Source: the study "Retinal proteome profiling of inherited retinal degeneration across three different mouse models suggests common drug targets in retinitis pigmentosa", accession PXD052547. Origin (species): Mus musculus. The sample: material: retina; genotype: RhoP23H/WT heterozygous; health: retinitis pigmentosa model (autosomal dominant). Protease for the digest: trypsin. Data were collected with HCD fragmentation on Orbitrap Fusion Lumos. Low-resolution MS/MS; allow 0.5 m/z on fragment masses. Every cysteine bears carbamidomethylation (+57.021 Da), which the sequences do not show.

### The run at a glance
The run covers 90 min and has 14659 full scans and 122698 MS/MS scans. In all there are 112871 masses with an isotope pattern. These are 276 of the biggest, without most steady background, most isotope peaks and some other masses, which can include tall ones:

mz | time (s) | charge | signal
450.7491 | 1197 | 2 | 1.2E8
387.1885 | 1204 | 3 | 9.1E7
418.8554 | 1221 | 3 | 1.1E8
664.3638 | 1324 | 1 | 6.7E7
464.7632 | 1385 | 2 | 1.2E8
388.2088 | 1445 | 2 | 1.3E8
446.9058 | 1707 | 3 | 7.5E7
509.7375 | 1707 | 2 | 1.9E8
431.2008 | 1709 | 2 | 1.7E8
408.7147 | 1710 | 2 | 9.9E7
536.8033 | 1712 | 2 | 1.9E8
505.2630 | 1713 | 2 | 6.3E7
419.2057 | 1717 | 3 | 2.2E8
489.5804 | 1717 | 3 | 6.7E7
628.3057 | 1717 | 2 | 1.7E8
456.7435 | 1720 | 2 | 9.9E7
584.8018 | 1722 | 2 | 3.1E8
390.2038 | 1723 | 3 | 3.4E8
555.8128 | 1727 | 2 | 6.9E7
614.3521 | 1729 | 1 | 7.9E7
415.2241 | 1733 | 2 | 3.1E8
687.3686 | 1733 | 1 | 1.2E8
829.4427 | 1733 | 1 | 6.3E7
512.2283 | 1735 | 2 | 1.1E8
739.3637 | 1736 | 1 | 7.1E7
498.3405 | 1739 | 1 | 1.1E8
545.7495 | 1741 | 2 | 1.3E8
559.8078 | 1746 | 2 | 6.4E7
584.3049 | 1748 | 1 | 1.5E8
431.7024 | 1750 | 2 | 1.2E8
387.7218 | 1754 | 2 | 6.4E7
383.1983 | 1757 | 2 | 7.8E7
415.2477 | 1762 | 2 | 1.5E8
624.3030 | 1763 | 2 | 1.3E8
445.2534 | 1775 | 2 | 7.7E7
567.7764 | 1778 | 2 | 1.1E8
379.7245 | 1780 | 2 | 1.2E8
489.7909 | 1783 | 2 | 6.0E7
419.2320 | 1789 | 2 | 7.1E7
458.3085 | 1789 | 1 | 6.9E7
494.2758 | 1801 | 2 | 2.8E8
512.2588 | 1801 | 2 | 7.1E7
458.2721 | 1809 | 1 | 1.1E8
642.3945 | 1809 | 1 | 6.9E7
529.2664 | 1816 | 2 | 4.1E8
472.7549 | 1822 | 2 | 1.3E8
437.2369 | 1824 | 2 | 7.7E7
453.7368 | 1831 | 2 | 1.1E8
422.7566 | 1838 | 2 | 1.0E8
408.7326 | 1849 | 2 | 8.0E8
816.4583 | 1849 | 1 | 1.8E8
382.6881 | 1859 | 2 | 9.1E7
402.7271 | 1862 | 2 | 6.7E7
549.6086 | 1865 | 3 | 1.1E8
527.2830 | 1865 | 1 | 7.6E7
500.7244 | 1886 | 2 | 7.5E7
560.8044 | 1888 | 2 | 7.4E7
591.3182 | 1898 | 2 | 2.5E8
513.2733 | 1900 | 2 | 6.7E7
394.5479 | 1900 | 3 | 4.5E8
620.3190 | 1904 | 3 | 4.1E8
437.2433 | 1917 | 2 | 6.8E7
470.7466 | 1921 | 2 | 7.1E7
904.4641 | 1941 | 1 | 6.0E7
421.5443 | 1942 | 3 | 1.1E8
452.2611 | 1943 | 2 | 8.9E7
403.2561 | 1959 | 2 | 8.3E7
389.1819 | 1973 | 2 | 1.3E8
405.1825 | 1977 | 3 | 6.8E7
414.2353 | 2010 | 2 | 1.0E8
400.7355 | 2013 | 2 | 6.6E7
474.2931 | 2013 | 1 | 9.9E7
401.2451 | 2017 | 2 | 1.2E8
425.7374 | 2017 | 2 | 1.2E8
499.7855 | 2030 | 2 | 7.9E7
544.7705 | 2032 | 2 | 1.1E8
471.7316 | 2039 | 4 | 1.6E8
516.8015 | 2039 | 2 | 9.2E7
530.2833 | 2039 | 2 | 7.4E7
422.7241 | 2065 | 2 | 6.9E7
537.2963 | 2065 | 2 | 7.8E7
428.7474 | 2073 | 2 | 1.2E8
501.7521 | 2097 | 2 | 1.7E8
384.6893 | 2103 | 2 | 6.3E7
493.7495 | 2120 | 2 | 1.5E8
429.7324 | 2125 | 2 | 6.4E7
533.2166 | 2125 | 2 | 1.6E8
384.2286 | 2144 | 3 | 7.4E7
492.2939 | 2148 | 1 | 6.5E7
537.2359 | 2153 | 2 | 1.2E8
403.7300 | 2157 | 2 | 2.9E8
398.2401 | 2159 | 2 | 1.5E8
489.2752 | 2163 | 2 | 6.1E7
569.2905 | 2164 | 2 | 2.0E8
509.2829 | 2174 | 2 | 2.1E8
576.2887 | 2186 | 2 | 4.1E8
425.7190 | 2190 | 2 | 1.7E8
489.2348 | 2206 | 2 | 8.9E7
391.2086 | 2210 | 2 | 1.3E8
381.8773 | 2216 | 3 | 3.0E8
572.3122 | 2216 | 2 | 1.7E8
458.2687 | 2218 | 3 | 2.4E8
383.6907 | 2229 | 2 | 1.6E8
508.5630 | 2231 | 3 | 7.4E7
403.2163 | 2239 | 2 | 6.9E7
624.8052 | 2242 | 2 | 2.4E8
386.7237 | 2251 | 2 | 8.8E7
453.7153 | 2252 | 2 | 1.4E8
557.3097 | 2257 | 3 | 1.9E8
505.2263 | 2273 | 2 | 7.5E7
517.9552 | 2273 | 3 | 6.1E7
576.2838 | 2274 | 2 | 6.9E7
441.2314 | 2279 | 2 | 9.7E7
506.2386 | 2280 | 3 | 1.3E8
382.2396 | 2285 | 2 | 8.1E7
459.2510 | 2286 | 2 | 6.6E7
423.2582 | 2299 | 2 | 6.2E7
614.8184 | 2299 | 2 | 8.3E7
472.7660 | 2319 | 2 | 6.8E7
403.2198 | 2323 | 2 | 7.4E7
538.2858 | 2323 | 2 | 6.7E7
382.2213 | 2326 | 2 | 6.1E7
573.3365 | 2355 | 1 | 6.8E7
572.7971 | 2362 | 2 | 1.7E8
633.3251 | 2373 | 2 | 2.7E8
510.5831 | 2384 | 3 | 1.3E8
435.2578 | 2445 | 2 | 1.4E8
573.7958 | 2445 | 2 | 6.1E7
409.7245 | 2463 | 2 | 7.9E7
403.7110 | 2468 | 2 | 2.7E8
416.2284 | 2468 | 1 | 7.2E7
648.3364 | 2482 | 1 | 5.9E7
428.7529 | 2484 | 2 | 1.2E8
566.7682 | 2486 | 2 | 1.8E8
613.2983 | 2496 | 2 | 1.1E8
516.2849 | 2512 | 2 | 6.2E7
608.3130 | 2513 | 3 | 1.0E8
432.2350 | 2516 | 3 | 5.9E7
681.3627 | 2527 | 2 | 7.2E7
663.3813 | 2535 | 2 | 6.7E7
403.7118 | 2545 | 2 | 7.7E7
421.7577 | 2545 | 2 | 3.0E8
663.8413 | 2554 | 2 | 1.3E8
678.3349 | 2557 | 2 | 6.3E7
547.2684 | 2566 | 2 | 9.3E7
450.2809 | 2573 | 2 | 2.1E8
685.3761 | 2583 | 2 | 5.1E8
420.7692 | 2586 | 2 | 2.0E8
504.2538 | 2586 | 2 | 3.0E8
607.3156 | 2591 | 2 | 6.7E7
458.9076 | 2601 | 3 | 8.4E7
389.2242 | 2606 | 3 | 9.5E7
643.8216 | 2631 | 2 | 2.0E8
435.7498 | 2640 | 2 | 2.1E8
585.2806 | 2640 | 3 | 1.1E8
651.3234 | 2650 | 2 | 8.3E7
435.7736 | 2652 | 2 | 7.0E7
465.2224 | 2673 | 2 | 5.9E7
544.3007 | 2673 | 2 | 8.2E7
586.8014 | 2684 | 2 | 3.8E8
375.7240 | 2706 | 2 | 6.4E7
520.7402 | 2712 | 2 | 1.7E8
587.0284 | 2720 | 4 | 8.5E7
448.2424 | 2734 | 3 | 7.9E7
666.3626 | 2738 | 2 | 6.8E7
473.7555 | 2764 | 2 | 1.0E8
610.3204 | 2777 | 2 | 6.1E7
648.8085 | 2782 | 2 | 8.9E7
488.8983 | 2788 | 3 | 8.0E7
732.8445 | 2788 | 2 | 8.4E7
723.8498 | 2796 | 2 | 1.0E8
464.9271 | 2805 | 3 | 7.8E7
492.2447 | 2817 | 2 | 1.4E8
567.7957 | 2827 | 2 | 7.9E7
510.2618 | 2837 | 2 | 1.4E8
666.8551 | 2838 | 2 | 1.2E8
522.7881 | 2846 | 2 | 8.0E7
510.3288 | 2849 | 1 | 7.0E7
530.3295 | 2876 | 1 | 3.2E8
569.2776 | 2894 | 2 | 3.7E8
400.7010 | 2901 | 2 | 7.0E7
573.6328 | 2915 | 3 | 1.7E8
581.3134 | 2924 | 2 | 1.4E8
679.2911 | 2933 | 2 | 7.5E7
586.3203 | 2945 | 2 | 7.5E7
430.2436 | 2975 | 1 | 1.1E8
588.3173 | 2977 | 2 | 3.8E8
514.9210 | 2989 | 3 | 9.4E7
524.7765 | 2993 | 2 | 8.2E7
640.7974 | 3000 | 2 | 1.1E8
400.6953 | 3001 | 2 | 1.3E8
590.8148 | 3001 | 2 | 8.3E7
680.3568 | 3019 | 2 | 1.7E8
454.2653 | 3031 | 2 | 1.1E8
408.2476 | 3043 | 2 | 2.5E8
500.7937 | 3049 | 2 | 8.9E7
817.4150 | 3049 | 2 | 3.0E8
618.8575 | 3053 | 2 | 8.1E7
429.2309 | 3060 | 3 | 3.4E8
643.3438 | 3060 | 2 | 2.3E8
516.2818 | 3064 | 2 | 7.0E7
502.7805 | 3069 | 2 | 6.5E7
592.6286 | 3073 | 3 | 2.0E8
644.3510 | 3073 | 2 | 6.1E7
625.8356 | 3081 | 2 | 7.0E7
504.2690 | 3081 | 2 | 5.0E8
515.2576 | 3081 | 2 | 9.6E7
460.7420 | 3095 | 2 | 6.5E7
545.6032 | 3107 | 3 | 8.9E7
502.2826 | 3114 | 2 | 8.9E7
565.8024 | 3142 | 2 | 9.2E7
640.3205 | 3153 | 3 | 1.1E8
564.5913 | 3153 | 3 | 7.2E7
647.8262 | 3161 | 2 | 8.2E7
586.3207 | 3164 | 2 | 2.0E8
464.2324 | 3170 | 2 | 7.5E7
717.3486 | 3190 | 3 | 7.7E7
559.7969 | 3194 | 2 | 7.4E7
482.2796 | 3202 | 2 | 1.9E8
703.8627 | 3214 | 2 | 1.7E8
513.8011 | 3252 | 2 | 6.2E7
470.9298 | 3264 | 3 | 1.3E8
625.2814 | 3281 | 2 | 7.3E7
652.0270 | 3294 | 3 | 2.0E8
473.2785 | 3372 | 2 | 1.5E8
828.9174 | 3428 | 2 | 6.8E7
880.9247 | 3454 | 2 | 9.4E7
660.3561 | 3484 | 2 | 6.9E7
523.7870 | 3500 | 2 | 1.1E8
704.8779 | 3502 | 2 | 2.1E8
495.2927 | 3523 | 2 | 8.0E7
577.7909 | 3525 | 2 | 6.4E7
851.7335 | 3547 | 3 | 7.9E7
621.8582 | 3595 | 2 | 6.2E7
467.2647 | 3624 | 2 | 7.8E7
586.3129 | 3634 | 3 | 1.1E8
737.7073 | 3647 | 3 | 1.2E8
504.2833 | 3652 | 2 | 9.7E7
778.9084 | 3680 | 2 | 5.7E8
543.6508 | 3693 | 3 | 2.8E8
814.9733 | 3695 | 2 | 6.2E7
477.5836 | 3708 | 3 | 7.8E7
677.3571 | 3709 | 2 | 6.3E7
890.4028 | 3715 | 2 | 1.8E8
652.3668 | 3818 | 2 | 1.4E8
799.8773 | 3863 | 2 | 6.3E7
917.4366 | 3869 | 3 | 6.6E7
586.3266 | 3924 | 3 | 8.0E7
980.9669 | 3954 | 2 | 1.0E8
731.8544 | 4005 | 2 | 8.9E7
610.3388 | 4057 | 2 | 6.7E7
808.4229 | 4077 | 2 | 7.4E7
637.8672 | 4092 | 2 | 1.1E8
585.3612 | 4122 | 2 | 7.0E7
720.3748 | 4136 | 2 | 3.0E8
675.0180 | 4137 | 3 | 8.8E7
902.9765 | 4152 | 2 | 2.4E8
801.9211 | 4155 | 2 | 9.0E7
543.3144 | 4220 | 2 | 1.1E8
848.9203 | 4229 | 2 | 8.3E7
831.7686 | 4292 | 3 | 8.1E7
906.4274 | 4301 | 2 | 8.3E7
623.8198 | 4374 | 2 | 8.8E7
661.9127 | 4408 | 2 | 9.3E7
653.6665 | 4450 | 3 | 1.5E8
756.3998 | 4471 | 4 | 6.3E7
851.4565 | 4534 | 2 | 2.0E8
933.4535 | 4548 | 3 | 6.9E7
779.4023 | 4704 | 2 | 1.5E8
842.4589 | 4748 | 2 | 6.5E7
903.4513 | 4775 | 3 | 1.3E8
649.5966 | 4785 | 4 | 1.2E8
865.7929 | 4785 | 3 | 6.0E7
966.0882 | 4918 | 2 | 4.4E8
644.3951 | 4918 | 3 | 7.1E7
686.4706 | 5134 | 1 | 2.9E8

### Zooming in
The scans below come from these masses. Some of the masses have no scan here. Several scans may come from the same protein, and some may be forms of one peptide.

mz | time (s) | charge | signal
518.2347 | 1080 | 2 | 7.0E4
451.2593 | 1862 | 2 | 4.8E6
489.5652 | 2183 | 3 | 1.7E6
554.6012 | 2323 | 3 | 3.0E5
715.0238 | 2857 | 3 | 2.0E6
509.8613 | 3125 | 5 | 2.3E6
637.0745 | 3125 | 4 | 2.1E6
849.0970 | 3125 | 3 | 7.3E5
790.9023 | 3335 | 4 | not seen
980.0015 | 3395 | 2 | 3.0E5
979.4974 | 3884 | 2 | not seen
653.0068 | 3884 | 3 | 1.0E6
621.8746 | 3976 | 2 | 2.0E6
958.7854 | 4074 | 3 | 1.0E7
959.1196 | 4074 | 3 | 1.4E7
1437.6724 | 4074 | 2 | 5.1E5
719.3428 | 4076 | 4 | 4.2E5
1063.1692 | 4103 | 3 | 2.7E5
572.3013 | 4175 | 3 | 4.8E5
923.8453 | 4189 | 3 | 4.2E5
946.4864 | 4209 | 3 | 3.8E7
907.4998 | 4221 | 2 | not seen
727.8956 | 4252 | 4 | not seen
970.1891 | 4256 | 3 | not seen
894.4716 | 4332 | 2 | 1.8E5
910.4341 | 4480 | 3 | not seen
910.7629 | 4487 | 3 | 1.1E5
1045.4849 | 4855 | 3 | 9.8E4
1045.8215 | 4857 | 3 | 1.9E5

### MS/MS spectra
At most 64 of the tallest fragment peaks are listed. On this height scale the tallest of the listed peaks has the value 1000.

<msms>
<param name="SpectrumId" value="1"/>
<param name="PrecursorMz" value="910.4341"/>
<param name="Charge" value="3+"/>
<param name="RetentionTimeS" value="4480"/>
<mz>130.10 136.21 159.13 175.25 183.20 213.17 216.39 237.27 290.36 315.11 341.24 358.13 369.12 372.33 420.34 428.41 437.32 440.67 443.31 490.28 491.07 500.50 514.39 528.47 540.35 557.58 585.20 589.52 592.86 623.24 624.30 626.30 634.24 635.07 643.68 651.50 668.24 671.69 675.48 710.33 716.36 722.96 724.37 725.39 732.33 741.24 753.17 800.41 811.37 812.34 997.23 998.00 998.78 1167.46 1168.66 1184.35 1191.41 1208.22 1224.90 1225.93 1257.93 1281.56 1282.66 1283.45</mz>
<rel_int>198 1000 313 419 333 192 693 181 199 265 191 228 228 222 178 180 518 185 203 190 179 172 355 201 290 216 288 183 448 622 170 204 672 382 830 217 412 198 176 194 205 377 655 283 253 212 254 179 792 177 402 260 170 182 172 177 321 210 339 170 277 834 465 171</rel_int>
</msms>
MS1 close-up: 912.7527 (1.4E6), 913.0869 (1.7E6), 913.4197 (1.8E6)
Annotation: Y immonium at 136.21; y11 at 1281.56; b12++ at 643.68; y6 at 811.37; y5 at 724.37; y4 at 623.24; y3 at 437.32; y11 M+1 at 1282.66; b11++ at 592.86; y1 at 175.25; y7 at 997.23; y12++ at 722.96; y10 at 1224.90; W immonium at 159.13; y5 M+1 at 725.39; y22++ at 1257.93; b3 at 315.11; b4 at 372.33; y21++ at 1208.22; b10++ at 528.47; y2 at 290.36; y9 at 1167.46; b7 at 800.41; y6 M+1 at 812.34; y4 M+1 at 624.30; y10 M+1 at 1225.93
Putative IDs:
* SQVGYHQVGVETYGGGIWSTWFDR	0.99

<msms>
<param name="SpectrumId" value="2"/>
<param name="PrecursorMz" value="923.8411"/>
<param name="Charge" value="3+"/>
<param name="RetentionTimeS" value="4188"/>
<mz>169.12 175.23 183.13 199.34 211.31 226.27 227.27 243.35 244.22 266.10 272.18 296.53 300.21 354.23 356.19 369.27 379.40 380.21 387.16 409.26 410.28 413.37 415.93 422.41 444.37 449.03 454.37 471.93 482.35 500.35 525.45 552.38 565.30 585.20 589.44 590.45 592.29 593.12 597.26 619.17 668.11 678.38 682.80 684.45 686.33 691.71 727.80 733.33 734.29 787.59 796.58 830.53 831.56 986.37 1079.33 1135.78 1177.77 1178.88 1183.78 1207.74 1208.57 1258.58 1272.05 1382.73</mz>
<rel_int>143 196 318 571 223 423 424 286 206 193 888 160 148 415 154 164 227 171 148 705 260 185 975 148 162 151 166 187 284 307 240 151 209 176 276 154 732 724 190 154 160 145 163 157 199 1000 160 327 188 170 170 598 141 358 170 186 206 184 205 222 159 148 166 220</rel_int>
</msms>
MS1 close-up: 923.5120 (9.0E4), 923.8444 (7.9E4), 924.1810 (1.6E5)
Annotation: y13++ at 691.71; y8++ at 415.93; y3 at 409.26; y8 at 830.53; a2 at 199.34; b2 at 227.27; y19++ at 986.37; y7 at 733.33; b5 at 500.35; b5-H2O at 482.35; y3 M+1 at 410.28; y24++ at 1207.74; y13 at 1382.73; y5 at 565.30; b12 at 1177.77; y1 at 175.23; y7 M+1 at 734.29; y22++ at 1135.78; b4 at 413.37; b12 M+1 at 1178.88; y21++ at 1079.33; y25++ at 1272.05; b3 at 356.19; y8 M+1 at 831.56
Putative IDs:
* LLEGSLGEPAPLPLPTPQQ(+0.98)PPAGVPHR	0.35
* LLEGSLGEPAPLPLPTPQ(+0.98)QPPAGVPHR	0.30
* LLEGSLGEPAPLPLPTPQQPPAGVPHR as its M+1 isotope	0.05

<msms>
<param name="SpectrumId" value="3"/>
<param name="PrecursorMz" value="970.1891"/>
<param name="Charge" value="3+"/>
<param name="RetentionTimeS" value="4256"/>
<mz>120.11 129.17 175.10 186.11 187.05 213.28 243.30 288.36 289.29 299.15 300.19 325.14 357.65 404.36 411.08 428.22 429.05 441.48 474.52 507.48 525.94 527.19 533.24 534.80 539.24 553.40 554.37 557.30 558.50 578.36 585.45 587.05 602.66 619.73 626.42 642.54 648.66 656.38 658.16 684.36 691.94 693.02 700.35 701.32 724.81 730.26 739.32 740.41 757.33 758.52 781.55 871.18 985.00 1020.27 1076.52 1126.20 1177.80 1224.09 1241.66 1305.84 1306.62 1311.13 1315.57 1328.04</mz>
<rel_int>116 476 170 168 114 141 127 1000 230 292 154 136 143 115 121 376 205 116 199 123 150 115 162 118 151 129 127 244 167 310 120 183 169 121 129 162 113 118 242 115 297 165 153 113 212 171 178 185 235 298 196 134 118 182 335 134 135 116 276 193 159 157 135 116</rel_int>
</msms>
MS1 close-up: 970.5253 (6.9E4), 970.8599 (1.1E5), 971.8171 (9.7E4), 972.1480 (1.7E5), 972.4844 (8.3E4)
Annotation: y2 at 288.36; b4 at 428.22; y20++ at 1076.52; y10++ at 578.36; b3 at 299.15; b5 at 557.30; b6 at 658.16; b7 at 757.33; y24++ at 1305.84; b7-NH3 at 740.41; y19++ at 1020.27; b7-H2O at 739.32; y1 at 175.10; b25++ at 1311.13; b5-H2O at 539.24; y21++ at 1126.20; y9++ at 534.80; y18++ at 985.00
Putative IDs:
* LGKEETVLATVQALQTASHLSQ(+0.98)QADLR	0.55
* LGKEETVLATVQALQTASHLSQQ(+0.98)ADLR	0.20

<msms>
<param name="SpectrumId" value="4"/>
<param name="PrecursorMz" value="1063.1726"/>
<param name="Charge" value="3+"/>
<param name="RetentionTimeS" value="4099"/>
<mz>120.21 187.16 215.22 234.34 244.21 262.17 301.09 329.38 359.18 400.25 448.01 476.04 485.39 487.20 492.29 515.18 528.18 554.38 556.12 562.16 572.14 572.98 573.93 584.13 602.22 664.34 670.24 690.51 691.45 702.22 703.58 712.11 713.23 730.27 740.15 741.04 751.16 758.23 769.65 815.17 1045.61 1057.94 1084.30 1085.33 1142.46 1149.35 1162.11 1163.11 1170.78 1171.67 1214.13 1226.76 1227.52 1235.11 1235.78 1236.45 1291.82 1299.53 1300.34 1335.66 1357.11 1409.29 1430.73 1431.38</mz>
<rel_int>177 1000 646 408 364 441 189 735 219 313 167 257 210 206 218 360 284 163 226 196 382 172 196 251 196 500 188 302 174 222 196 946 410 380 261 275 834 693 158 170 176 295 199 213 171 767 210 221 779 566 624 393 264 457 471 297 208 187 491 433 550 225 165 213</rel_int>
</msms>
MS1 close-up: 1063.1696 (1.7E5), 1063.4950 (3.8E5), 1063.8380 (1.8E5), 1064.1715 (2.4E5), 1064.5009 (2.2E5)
Annotation: a2 at 187.16; y11++ at 712.11; y20++ at 1170.78; b3 at 329.38; b2 at 215.22; y23++ at 1357.11; y21++ at 1235.11; b4 at 476.04; y9++ or a5 at 562.16; a3 at 301.09; y5 at 670.24; F immonium at 120.21; y19++ at 1142.46; y12++ at 769.65
Putative IDs:
* TLNFNEEGDAEEAMVDNWRPAQPLK(+43.01)NR	0.80

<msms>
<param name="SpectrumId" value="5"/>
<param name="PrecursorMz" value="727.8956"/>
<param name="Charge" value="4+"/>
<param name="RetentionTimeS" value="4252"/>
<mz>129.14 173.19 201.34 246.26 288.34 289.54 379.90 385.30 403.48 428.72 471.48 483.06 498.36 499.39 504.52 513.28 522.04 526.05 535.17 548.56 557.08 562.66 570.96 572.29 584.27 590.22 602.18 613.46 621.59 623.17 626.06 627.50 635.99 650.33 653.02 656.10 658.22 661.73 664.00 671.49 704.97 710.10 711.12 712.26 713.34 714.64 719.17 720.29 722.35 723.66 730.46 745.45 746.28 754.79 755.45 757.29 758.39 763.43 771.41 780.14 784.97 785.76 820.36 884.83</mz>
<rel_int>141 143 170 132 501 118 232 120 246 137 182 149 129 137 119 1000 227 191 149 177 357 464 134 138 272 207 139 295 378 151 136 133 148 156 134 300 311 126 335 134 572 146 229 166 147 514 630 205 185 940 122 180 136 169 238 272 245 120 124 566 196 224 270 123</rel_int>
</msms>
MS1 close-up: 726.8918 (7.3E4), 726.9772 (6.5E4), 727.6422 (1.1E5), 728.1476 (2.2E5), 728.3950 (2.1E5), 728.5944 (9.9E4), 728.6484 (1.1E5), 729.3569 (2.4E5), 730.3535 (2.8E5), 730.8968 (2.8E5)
Annotation: y2 at 288.34; b5 at 557.08; y12++ at 664.00; b6 at 658.22; y11++ at 613.46; b7 at 757.29; y5 at 602.18; y6 at 730.46
Putative IDs:
* LGKEETVLATVQALQTASHLSQQADLR as its M+1 isotope	0.50
* LGKEETVLATVQALQ(+0.98)TASHLSQQADLR	0.25
* LGKEETVLATVQ(+0.98)ALQTASHLSQQADLR	0.05

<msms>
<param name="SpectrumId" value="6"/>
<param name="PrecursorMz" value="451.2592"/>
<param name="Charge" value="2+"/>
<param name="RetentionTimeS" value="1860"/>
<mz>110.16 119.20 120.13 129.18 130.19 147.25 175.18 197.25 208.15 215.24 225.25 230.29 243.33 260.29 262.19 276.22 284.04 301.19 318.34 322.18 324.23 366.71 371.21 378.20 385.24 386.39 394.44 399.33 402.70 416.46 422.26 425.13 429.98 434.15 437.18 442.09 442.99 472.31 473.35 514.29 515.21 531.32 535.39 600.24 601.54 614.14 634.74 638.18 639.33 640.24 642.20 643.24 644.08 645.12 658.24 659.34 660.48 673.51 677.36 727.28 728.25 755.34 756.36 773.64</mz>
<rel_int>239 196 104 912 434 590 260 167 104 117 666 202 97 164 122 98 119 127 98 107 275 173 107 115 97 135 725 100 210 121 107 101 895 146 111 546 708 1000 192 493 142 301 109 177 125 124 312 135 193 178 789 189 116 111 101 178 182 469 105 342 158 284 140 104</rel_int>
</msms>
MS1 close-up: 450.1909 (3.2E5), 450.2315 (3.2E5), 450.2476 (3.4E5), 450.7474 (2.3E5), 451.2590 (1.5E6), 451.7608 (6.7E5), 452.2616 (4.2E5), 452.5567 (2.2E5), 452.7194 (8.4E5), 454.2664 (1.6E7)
Annotation: y1-H2O at 129.18; b5 at 642.20; y1 at 147.25; parent-H2O++ at 442.09; b6 at 755.34; b5 M+1 at 643.24; y2 at 260.29; b6 M+1 at 756.36; y5 at 658.24
Putative IDs:
* QDLERLK	0.50
* ELQEKVR	0.20

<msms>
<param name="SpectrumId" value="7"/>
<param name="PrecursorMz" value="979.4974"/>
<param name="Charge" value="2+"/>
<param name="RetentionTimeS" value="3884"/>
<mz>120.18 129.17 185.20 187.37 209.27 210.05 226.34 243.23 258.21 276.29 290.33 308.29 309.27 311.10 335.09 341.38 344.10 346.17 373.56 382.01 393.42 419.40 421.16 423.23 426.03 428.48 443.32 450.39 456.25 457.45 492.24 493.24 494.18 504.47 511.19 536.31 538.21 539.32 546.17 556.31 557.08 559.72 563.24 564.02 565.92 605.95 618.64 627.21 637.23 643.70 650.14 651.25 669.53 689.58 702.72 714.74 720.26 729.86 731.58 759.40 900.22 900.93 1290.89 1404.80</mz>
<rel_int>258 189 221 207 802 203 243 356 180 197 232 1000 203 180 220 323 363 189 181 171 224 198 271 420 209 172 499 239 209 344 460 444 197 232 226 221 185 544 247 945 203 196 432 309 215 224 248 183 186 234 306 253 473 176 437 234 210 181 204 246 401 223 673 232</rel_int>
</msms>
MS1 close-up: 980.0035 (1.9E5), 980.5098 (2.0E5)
Annotation: b3 at 308.29; b11++ at 539.32; b5 at 492.24; b6 at 563.24; b7 at 650.14; b4 at 421.16; y5 at 651.25; y4 at 536.31
Putative IDs:
* AHVLAASVEQATEN(+0.98)FLEK	0.90
* AHVLAASVEQ(+0.98)ATENFLEK	0.05

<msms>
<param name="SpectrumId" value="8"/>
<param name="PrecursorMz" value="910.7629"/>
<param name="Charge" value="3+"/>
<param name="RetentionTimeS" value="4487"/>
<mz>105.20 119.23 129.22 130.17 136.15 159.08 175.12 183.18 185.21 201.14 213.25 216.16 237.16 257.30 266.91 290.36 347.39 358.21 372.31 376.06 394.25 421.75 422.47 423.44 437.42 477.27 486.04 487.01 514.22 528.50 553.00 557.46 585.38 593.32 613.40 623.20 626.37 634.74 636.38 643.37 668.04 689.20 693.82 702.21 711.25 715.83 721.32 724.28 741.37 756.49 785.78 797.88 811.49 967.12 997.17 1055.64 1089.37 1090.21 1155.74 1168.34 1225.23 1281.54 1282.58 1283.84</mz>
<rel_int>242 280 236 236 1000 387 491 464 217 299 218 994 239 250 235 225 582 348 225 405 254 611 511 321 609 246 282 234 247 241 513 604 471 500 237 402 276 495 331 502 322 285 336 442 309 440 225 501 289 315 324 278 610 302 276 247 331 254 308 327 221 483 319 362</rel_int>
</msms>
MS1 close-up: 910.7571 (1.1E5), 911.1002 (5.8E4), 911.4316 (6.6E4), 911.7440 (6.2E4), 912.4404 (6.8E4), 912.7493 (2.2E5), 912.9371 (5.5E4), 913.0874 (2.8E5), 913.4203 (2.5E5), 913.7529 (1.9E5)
Annotation: Y immonium at 136.15; b2 at 216.16; y6 at 811.49; y3 at 437.42; b12++ at 643.37; y5 at 724.28; y1 at 175.12; y11 at 1281.54; y4 at 623.20; W immonium at 159.08; y11 M+1 at 1282.58; b10 at 1055.64; b10++ at 528.50; b4 at 372.31; y2 at 290.36
Putative IDs:
* SQVGYHQVGVETYGGGIWSTWFDR as its M+1 isotope	0.85

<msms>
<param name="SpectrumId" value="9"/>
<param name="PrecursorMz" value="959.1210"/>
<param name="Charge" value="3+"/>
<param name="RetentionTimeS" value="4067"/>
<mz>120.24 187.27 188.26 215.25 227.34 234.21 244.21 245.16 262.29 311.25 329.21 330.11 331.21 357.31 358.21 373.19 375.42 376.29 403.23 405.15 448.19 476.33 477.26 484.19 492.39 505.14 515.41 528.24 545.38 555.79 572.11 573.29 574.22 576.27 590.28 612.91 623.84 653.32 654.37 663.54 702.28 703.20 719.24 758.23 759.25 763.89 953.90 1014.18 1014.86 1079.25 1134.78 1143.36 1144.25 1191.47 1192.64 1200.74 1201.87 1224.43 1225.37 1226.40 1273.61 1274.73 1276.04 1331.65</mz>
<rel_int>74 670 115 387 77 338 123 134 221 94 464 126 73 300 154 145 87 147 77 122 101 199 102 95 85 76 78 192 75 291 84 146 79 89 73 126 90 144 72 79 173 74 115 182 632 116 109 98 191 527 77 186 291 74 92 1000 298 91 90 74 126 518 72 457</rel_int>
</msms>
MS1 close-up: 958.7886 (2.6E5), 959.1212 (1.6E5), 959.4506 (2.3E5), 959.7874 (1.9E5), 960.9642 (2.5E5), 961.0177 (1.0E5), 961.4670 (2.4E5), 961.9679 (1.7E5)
Annotation: a2 at 187.27; b3 at 329.21; b2 at 215.25; y3 at 357.31; b4 at 476.33; y20++ at 1143.36; b5-NH3 at 573.29; y6 at 653.32; y10++ at 612.91; y22++ at 1273.61; y13++ at 763.89; y18++ at 1014.18; b3-H2O at 311.25; F immonium at 120.24; b5 at 590.28; y6 M+1 at 654.37
Putative IDs:
* TLNFNEEGDAEEAMVDNWRPAQPLK as its M+1 isotope	0.35
* TLNFNEEGDAEEAMVDN(+0.98)WRPAQPLK	0.25
* TLNFNEEGDAEEAMVDNWRPAQ(+0.98)PLK	0.15

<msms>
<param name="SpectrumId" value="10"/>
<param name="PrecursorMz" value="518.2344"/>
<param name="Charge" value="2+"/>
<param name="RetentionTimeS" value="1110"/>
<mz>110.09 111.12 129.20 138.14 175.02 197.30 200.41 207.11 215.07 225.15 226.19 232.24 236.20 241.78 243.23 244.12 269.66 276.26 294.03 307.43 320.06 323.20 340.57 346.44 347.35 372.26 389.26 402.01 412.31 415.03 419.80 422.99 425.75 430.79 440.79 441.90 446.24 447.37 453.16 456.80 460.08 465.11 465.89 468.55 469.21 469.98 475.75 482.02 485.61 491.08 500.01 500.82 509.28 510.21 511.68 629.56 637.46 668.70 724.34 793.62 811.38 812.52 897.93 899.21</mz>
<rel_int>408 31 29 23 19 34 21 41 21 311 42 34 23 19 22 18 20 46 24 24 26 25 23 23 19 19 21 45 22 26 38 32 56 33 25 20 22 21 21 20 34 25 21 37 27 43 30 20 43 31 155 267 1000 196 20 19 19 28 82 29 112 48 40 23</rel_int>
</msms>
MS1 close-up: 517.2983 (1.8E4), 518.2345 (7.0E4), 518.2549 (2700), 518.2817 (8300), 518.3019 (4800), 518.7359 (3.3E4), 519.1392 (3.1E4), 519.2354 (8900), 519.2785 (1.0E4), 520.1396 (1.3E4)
Annotation: parent-H2O++ at 509.28; b2 at 225.15; y7 at 811.38; y6 at 724.34; y7 M+1 at 812.52; b2-H2O at 207.11; y2 at 232.24
Putative IDs:
* HSSSYNQGR	0.99

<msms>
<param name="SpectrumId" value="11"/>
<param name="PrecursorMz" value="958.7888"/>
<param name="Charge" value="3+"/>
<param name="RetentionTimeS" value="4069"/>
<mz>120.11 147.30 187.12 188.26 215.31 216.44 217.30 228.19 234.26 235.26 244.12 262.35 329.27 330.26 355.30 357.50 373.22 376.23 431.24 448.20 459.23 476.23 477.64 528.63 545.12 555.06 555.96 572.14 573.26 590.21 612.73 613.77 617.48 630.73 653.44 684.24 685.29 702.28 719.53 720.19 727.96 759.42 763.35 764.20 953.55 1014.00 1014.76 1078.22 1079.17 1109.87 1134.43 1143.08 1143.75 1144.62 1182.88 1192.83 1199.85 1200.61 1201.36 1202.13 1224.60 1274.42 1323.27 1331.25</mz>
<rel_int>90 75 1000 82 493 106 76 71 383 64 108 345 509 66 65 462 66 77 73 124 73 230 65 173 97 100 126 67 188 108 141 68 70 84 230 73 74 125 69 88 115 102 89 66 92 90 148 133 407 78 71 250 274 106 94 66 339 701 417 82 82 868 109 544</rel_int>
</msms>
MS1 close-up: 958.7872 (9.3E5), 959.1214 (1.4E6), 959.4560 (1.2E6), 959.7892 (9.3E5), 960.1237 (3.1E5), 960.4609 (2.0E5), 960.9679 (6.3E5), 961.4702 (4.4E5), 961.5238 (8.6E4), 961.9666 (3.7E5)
Annotation: a2 at 187.12; b3 at 329.27; b2 at 215.31; y3 at 357.50; y21++ at 1199.85; y20++ at 1143.08; b4 at 476.23; y6 at 653.44; b5-NH3 at 573.26; b6-NH3 or b13-H2O++ at 702.28; y12++ at 727.96; b5 at 590.21; F immonium at 120.11; y18++ at 1014.00; y13++ at 763.35; y10 at 1224.60; y9 at 1109.87; y1 at 147.30; b4-NH3 at 459.23
Putative IDs:
* TLNFNEEGDAEEAMVDNWRPAQPLK	0.99

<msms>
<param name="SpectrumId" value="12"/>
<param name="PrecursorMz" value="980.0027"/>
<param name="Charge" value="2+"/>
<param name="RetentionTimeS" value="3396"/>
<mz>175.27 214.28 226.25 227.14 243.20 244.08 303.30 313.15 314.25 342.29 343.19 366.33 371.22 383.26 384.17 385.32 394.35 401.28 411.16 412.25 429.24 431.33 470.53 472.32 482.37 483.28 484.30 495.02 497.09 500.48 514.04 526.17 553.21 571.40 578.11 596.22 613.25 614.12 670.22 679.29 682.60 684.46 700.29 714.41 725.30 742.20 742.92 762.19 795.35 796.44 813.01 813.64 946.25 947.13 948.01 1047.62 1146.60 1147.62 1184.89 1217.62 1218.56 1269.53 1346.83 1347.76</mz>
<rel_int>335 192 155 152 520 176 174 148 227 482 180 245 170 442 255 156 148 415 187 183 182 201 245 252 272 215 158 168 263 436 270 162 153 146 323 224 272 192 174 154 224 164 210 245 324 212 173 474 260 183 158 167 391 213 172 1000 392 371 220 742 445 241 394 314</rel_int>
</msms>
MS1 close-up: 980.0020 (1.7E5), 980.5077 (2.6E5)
Annotation: y9 at 1047.62; y11 at 1217.62; b3 at 342.29; y6 at 762.19; y11 M+1 at 1218.56; b5 at 500.48; a4 at 401.28; y12 at 1346.83; y10 at 1146.60; y8 at 946.25; y1 at 175.27; b7-NH3 at 725.30; y4 at 578.11; y12 M+1 at 1347.76; b5-H2O at 482.37; b6 at 613.25; b8-H2O at 795.35; a5 at 472.32; a7 at 714.41; a3 at 314.25; b6-NH3 at 596.22; y8 M+1 at 947.13; b7 at 742.20; y3 at 431.33; b2 at 214.28; b4-H2O at 411.16; b4 at 429.24; y2 at 303.30; b8 at 813.64
Putative IDs:
* VNQSALEAVTPSPSFQQR	0.99

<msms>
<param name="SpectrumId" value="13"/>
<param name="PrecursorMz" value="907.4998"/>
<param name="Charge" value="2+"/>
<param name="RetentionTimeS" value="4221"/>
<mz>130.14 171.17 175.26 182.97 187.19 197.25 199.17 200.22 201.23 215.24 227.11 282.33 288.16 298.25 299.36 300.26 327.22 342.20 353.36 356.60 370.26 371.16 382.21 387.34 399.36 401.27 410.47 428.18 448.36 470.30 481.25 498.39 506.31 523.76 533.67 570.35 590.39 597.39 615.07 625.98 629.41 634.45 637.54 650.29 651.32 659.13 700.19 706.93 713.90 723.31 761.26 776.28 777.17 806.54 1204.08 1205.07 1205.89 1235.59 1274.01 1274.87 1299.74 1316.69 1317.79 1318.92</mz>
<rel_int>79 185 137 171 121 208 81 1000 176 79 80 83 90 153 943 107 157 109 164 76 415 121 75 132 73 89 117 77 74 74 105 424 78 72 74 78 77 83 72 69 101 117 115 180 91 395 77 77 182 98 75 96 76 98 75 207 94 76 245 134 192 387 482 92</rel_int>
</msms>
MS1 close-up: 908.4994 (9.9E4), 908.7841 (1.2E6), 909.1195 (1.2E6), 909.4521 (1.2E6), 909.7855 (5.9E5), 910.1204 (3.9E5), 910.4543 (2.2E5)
Annotation: b2 at 200.22; b3 at 299.36; b5 at 498.39; b4 at 370.26; y12++ at 659.13; y12 at 1316.69; y12-NH3 at 1299.74; b4-NH3 at 353.36; y1 at 175.26; b4 M+1 at 371.16; b7-H2O at 634.45; b5-NH3 at 481.25; y5 at 629.41; b9-H2O at 806.54; y13++ at 723.31; y2 at 288.16; y3 at 401.27; b3-NH3 at 282.33; a5 at 470.30
Putative IDs:
* AQVAQPGGDTIFGK(+43.01)IIR	0.90

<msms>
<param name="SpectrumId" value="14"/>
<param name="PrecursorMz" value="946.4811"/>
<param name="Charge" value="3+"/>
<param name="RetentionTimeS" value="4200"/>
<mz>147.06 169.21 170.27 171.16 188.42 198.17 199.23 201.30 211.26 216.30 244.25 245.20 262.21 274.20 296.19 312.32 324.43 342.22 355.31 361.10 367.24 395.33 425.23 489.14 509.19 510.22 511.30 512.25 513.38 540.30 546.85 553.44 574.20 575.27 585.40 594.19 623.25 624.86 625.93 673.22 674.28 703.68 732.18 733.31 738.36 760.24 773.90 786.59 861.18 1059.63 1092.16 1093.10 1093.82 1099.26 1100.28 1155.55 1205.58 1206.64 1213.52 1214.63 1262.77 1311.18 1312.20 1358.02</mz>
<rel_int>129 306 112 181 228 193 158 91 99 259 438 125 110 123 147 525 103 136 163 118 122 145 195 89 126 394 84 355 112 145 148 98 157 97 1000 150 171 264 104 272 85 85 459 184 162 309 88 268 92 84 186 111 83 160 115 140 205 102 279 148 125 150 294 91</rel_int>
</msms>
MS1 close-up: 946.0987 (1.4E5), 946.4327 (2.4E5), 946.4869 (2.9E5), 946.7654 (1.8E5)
Annotation: b5-NH3 at 510.22; y4 at 512.25; y22++ at 1213.52; y3 at 425.23; b2-H2O at 198.17; b6-NH3 at 623.25; y6 at 738.36; y20++ at 1099.26; y24++ at 1311.18; b3-NH3 at 296.19; y21++ at 1155.55; y1 at 147.06; b5-H2O at 509.19; y23++ at 1262.77; y4 M+1 at 513.38; y2 at 262.21; b5-NH3 M+1 at 511.30; y9-NH3 at 1059.63
Putative IDs:
* QSPVDIDTATAQHDPALQPLLISYDK as its M+1 isotope	0.60
* Q(+0.98)SPVDIDTATAQHDPALQPLLISYDK	0.20

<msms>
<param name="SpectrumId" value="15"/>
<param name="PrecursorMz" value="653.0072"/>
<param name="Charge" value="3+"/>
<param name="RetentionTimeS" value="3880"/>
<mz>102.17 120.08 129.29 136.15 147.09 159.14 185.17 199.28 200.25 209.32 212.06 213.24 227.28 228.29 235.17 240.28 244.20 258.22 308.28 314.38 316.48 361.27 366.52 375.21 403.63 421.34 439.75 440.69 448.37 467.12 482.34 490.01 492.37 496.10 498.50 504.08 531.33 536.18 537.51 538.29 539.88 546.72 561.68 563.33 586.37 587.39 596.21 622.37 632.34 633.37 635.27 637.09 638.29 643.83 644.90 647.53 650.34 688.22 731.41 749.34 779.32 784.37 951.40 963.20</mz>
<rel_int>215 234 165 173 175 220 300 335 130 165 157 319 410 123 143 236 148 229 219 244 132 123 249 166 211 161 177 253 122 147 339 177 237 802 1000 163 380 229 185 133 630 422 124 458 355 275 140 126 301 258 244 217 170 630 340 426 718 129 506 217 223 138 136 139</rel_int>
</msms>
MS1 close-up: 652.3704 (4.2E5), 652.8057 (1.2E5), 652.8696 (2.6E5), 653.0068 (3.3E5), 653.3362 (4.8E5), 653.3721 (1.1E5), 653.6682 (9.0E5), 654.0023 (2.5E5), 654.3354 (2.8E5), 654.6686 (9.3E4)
Relative to scan 7, the neutral mass is about 0.98 Da lighter. The peaks in common include scan 7's b3, b4, b5, b6 and y4.
Annotation: y5 or b7 at 650.34; b8-H2O at 731.41; b6 at 563.33; b7-H2O or y5-H2O at 632.34; y7++ at 440.69; b5 at 492.37; F immonium at 120.08; y2-H2O at 258.22; y4 at 536.18; y6 at 779.32; b3 at 308.28; b8 at 749.34; b9++ at 439.75; y1 at 147.09; b8++ at 375.21; b10++ at 504.08; b4 at 421.34; y8 at 951.40; a7 at 622.37
Putative IDs:
* AHVLAASVEQATENFLEK	0.99

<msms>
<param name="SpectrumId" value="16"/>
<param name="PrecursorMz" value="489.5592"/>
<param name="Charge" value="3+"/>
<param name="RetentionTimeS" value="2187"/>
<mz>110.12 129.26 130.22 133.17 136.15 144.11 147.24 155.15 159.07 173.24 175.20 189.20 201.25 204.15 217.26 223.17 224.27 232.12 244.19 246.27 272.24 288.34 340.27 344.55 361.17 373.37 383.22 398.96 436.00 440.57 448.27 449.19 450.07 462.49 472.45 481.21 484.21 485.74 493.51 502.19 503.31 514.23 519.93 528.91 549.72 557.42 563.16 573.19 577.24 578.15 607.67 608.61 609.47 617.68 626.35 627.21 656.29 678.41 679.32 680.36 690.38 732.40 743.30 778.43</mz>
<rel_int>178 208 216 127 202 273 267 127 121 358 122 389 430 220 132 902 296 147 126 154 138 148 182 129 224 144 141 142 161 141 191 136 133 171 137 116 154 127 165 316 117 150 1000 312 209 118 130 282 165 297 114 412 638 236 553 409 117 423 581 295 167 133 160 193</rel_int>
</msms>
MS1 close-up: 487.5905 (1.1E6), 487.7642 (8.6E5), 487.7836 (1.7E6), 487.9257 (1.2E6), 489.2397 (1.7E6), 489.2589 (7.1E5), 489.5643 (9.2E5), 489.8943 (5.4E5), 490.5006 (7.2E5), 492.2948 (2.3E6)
Annotation: b2 at 173.24; y1 at 147.24; y2 at 204.15; y1-NH3 at 130.22; y1-H2O at 129.26; b7 at 778.43; b4 at 448.27; b3 at 288.34; b8++ at 440.57; b2-H2O at 155.15
Putative IDs:
* GDDCCLGTLLTGGK	0.90

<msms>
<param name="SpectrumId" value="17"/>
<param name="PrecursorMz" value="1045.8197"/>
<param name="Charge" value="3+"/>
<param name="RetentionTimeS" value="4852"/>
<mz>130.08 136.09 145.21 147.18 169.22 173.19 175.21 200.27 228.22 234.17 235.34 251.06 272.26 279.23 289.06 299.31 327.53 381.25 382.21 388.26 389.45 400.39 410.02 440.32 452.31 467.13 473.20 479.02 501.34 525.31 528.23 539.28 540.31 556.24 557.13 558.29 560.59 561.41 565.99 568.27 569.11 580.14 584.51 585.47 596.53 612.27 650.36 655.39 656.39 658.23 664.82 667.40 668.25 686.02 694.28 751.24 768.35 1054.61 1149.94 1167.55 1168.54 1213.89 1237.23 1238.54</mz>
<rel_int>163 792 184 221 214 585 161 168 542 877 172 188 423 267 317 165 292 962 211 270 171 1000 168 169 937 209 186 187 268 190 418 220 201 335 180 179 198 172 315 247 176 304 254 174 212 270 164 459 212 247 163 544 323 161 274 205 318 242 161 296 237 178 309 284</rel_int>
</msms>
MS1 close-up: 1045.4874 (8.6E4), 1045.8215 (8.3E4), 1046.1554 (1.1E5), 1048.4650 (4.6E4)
Annotation: b4 at 400.39; y3 at 381.25; y4 at 452.31; y2 at 234.17; Y immonium at 136.09; b2 at 173.19; b7 at 667.40; b3 at 272.26; y10 at 1167.55; y11 at 1238.54; y6 at 694.28; y10++ or b11++ at 584.51; b6 at 568.27; b10 at 1054.61; y10 M+1 at 1168.54; y1 at 147.18; a2 at 145.21; b7-NH3 at 650.36; y1-NH3 at 130.08
Putative IDs:
* TAVQPAVCQVIGMYDYTAQN(+0.98)DDELAFSK	0.40
* TAVQPAVCQVIGMYDYTAQNDDELAFSK as its M+1 isotope	0.30
* TAVQPAVCQVIGMYDYTAQ(+0.98)NDDELAFSK	0.25

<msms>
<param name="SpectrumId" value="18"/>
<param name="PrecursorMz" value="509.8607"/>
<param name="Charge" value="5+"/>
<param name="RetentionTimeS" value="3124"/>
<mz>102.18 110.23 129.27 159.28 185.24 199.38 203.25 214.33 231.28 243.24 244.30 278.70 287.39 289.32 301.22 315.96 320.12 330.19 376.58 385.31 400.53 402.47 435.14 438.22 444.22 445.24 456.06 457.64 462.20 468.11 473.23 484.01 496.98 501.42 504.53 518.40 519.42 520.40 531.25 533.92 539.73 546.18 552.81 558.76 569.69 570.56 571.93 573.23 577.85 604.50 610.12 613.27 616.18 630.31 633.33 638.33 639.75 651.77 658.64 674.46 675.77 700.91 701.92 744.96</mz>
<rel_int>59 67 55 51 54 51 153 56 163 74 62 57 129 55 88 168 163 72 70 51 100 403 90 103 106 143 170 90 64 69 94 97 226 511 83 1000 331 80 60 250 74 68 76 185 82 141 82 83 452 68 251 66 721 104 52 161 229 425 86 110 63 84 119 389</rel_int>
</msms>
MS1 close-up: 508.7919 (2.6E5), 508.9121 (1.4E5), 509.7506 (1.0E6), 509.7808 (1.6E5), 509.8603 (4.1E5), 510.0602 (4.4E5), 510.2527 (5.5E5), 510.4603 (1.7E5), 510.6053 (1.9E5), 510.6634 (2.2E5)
Annotation: y5 at 501.42; y11++ at 651.77; y4 at 402.47; y18+++ at 639.75; y13+++ at 496.98; b2 at 231.28; y6 at 638.33; a2 at 203.25; b4 at 444.22; b6 at 630.31; y19+++ at 658.64; y12++ at 700.91; b5 or b12++ at 573.23; b3 at 330.19; H immonium at 110.23; y3 at 289.32; y4-NH3 at 385.31
Putative IDs:
* MVVNEGADGGQSVYHIHLHVLGGR	0.99

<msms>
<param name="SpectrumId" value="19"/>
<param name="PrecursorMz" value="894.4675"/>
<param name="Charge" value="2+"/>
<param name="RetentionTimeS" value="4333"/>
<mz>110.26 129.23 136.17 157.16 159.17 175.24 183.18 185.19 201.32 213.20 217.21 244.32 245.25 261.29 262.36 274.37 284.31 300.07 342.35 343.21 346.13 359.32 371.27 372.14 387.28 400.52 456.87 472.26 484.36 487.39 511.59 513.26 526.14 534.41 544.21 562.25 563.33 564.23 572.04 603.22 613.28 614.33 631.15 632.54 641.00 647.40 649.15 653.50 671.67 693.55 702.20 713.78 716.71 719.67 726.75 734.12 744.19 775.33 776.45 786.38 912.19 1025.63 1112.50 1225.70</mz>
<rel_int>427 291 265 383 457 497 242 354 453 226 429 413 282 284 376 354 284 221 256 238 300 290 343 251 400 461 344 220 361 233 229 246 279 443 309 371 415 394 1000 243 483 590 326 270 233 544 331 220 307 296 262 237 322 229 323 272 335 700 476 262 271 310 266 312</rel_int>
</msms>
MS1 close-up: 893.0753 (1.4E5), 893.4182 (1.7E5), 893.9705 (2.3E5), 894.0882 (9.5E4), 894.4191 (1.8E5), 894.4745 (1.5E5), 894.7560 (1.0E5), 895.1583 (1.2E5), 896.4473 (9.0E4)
Annotation: y6 at 775.33; y5 at 647.40; y1 at 175.24; y4 at 534.41; b2 at 217.21; H immonium at 110.26; y3 at 387.28; y1-H2O at 157.16; b5 at 562.25; y2 at 274.37; y7++ at 456.87; b6 at 649.15; y10 at 1225.70; y8 at 1025.63; b5-H2O at 544.21; y13++ at 786.38; y8++ at 513.26; b3-H2O at 300.07
Putative IDs:
* SETEDSILHQLFIVR as its M+1 isotope	0.90

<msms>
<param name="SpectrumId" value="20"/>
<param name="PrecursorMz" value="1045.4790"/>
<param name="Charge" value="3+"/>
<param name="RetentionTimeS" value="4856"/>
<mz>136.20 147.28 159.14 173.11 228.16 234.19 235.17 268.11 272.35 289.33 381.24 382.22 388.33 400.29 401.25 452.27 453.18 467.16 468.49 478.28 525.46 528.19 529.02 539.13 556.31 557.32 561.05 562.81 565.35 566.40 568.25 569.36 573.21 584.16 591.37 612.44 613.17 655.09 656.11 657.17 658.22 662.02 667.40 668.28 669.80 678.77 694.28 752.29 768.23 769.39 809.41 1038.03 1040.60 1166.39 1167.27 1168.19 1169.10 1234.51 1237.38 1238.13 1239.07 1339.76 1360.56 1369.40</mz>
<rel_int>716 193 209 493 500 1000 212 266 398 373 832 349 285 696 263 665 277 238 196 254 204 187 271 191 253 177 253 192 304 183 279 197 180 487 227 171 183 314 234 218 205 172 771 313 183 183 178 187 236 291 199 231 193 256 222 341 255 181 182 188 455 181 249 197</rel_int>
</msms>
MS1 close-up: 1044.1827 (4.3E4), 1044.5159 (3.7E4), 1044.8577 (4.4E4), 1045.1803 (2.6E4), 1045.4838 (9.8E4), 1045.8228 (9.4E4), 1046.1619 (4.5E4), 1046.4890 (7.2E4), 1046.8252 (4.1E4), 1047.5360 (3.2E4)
Annotation: y2 at 234.19; y3 at 381.24; b7 at 667.40; Y immonium at 136.20; b4 at 400.29; y4 at 452.27; b2 at 173.11; b7 M+1 at 668.28; y5 at 565.35; b6 at 568.25; y4 M+1 at 453.18; b4 M+1 at 401.25; b9++ at 478.28; y7 at 809.41; y12++ at 669.80; y21++ at 1234.51; y6 at 694.28
Putative IDs:
* TAVQPAVCQVIGMYDYTAQNDDELAFSK	0.90

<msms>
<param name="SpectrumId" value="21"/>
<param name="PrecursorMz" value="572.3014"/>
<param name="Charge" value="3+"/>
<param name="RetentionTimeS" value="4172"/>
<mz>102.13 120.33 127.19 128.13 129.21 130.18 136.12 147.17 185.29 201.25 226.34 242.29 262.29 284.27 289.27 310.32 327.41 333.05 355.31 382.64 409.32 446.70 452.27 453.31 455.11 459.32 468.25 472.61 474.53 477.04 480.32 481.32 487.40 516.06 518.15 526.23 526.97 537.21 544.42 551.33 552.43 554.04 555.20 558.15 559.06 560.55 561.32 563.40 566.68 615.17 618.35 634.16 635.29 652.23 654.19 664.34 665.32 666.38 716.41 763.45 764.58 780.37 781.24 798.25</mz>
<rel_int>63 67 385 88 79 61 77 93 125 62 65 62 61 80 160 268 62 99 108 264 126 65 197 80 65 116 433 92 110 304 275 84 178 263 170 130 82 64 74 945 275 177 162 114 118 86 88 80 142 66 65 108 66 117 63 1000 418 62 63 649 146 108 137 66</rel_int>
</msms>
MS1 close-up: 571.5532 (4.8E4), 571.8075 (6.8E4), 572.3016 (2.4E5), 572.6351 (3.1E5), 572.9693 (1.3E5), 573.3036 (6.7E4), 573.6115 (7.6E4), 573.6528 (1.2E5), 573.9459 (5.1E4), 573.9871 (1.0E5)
Annotation: y6 at 664.34; y5 or b4 at 551.33; y7 at 763.45; y8++ at 468.25; y6 M+1 at 665.32; b7++ at 477.04; y4 at 480.32; y2 at 310.32; y7++ at 382.64; b3 at 452.27; b2 at 289.27; y7 M+1 at 764.58; parent-H2O+++ at 566.68; b6 at 781.24; b8++ at 526.23; y3 at 409.32; b5 at 652.23; y6++ at 333.05; y1 at 147.17; y4 M+1 at 481.32; b3 M+1 at 453.31; Y immonium at 136.12; b10++ at 618.35; b11++ at 654.19
Putative IDs:
* CQYVTEK(+43.01)VLAAVYK	0.90

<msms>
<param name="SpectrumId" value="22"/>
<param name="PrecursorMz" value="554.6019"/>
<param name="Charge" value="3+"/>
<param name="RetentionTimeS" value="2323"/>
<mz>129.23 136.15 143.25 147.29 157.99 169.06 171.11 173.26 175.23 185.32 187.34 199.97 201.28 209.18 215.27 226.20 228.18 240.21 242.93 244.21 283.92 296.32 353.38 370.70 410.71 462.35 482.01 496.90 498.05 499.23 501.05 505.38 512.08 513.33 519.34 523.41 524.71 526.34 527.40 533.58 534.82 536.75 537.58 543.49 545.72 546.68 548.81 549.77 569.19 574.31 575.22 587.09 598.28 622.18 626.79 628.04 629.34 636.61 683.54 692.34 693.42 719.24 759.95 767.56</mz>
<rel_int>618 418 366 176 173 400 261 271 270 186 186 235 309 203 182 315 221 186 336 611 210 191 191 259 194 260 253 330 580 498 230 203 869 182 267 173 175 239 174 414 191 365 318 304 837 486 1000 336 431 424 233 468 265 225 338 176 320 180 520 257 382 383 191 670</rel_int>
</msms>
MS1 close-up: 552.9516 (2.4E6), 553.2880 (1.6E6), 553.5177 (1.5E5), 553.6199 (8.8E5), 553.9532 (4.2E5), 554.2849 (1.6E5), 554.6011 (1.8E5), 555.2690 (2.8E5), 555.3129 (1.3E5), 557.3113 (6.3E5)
Annotation: parent-H2O+++ at 548.81; y13+++ at 512.08; y13++ at 767.56; y11++ at 683.54; y4 at 569.19; y12++ at 719.24; y10++ at 626.79; b2 at 226.20; y1 at 175.23; y7++ at 462.35; b7++ at 370.70; b2-NH3 at 209.18
Putative IDs:
* KPALSLECGHCSFR	0.99

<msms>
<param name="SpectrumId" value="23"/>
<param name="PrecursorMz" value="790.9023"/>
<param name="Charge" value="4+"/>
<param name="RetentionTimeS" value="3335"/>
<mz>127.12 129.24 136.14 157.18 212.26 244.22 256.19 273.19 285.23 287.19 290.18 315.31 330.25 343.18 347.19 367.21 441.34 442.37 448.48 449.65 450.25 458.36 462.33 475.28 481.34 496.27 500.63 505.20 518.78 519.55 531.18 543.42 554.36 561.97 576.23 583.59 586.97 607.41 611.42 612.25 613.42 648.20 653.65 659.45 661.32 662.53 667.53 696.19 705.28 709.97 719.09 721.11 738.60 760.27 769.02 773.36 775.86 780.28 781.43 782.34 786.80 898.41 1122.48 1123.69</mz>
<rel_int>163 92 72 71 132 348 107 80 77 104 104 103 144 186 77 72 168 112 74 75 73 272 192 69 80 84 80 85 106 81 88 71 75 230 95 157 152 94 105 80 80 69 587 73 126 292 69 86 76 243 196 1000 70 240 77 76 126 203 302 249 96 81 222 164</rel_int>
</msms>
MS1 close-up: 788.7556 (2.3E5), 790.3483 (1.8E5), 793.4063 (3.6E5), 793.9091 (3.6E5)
Annotation: y13++ at 721.11; a3 at 244.22; b12++ at 662.53; b7 at 760.27; b13++ at 719.09; b8++ at 462.33; b10++ at 583.59; b14++ at 775.86; b6 at 661.32; b9++ at 518.78; y5 at 607.41; a5 at 496.27; y8 at 898.41; y8++ at 449.65; Y immonium at 136.14; a2 at 157.18
Putative IDs:
* ALSDHHVYLEGTLLK(+43.01)PNMVTPGHACTQK	0.85

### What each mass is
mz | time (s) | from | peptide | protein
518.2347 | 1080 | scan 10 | HSSSYNQGR | Synpr (or a close relative)
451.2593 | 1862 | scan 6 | QDLERLK (uncertain) | -
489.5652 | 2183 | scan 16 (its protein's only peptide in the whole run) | GDDCCLGTLLTGGK | Dnaaf9 (rests on one peptide)
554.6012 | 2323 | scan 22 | KPALSLECGHCSFR | Champ1
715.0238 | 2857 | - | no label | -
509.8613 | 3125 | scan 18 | MVVNEGADGGQSVYHIHLHVLGGR | Hint1
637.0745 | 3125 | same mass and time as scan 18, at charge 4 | MVVNEGADGGQSVYHIHLHVLGGR | Hint1
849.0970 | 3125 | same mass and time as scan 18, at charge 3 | MVVNEGADGGQSVYHIHLHVLGGR | Hint1
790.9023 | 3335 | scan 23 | ALSDHHVYLEGTLLK(+43.01)PNMVTPGHACTQK | Aldoa
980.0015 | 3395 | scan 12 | VNQSALEAVTPSPSFQQR | Appl1
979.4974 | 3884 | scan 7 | AHVLAASVEQATEN(+0.98)FLEK (site uncertain) | Ctnna1
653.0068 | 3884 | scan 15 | AHVLAASVEQATENFLEK | Ctnna1
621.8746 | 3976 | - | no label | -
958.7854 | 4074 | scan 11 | TLNFNEEGDAEEAMVDNWRPAQPLK | Ca2
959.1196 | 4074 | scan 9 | TLNFNEEGDAEEAMVDNWRPAQPLK as its M+1 isotope (only a guess) | Ca2, if the peptide is right
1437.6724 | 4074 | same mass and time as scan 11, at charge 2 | TLNFNEEGDAEEAMVDNWRPAQPLK | Ca2
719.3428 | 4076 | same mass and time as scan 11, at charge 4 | TLNFNEEGDAEEAMVDNWRPAQPLK | Ca2
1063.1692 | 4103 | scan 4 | TLNFNEEGDAEEAMVDNWRPAQPLK(+43.01)NR (uncertain) | Ca2, if the peptide is right
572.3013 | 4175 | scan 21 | CQYVTEK(+43.01)VLAAVYK | Aldoa (or a close relative)
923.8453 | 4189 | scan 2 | LLEGSLGEPAPLPLPTPQQ(+0.98)PPAGVPHR (only a guess) | Bsn, if the peptide is right
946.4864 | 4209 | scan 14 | QSPVDIDTATAQHDPALQPLLISYDK as its M+1 isotope (uncertain) | Ca2, if the peptide is right
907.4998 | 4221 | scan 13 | AQVAQPGGDTIFGK(+43.01)IIR | Hint1
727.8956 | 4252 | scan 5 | LGKEETVLATVQALQTASHLSQQADLR as its M+1 isotope (modification uncertain) | Rpn2
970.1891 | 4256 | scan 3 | LGKEETVLATVQALQTASHLSQ(+0.98)QADLR (uncertain) | Rpn2, if the peptide is right
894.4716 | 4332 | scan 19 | SETEDSILHQLFIVR as its M+1 isotope | Appl1
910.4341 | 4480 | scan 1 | SQVGYHQVGVETYGGGIWSTWFDR | Dnpep
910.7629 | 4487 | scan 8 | SQVGYHQVGVETYGGGIWSTWFDR as its M+1 isotope | Dnpep
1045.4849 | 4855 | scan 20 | TAVQPAVCQVIGMYDYTAQNDDELAFSK | Itsn1
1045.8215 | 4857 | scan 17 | TAVQPAVCQVIGMYDYTAQN(+0.98)DDELAFSK (modification uncertain) | Itsn1

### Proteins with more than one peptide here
- Scans 12 and 19: 2 peptides of DCC-interacting protein 13-alpha (Appl1, Q8K3H0). These scans cover residues 390-407 and 490-504 of its 707 residues.
- Scans 13 and 18: 2 peptides of Adenosine 5'-monophosphoramidase HINT1 (Hint1, P70349). These scans cover residues 8-24 and 96-119 of its 126 residues.
- Scans 21 and 23: 2 peptides of Fructose-bisphosphate aldolase A (Aldoa, P05064). These scans cover residues 202-243 of its 364 residues. 1 of the peptides could also come from a close relative.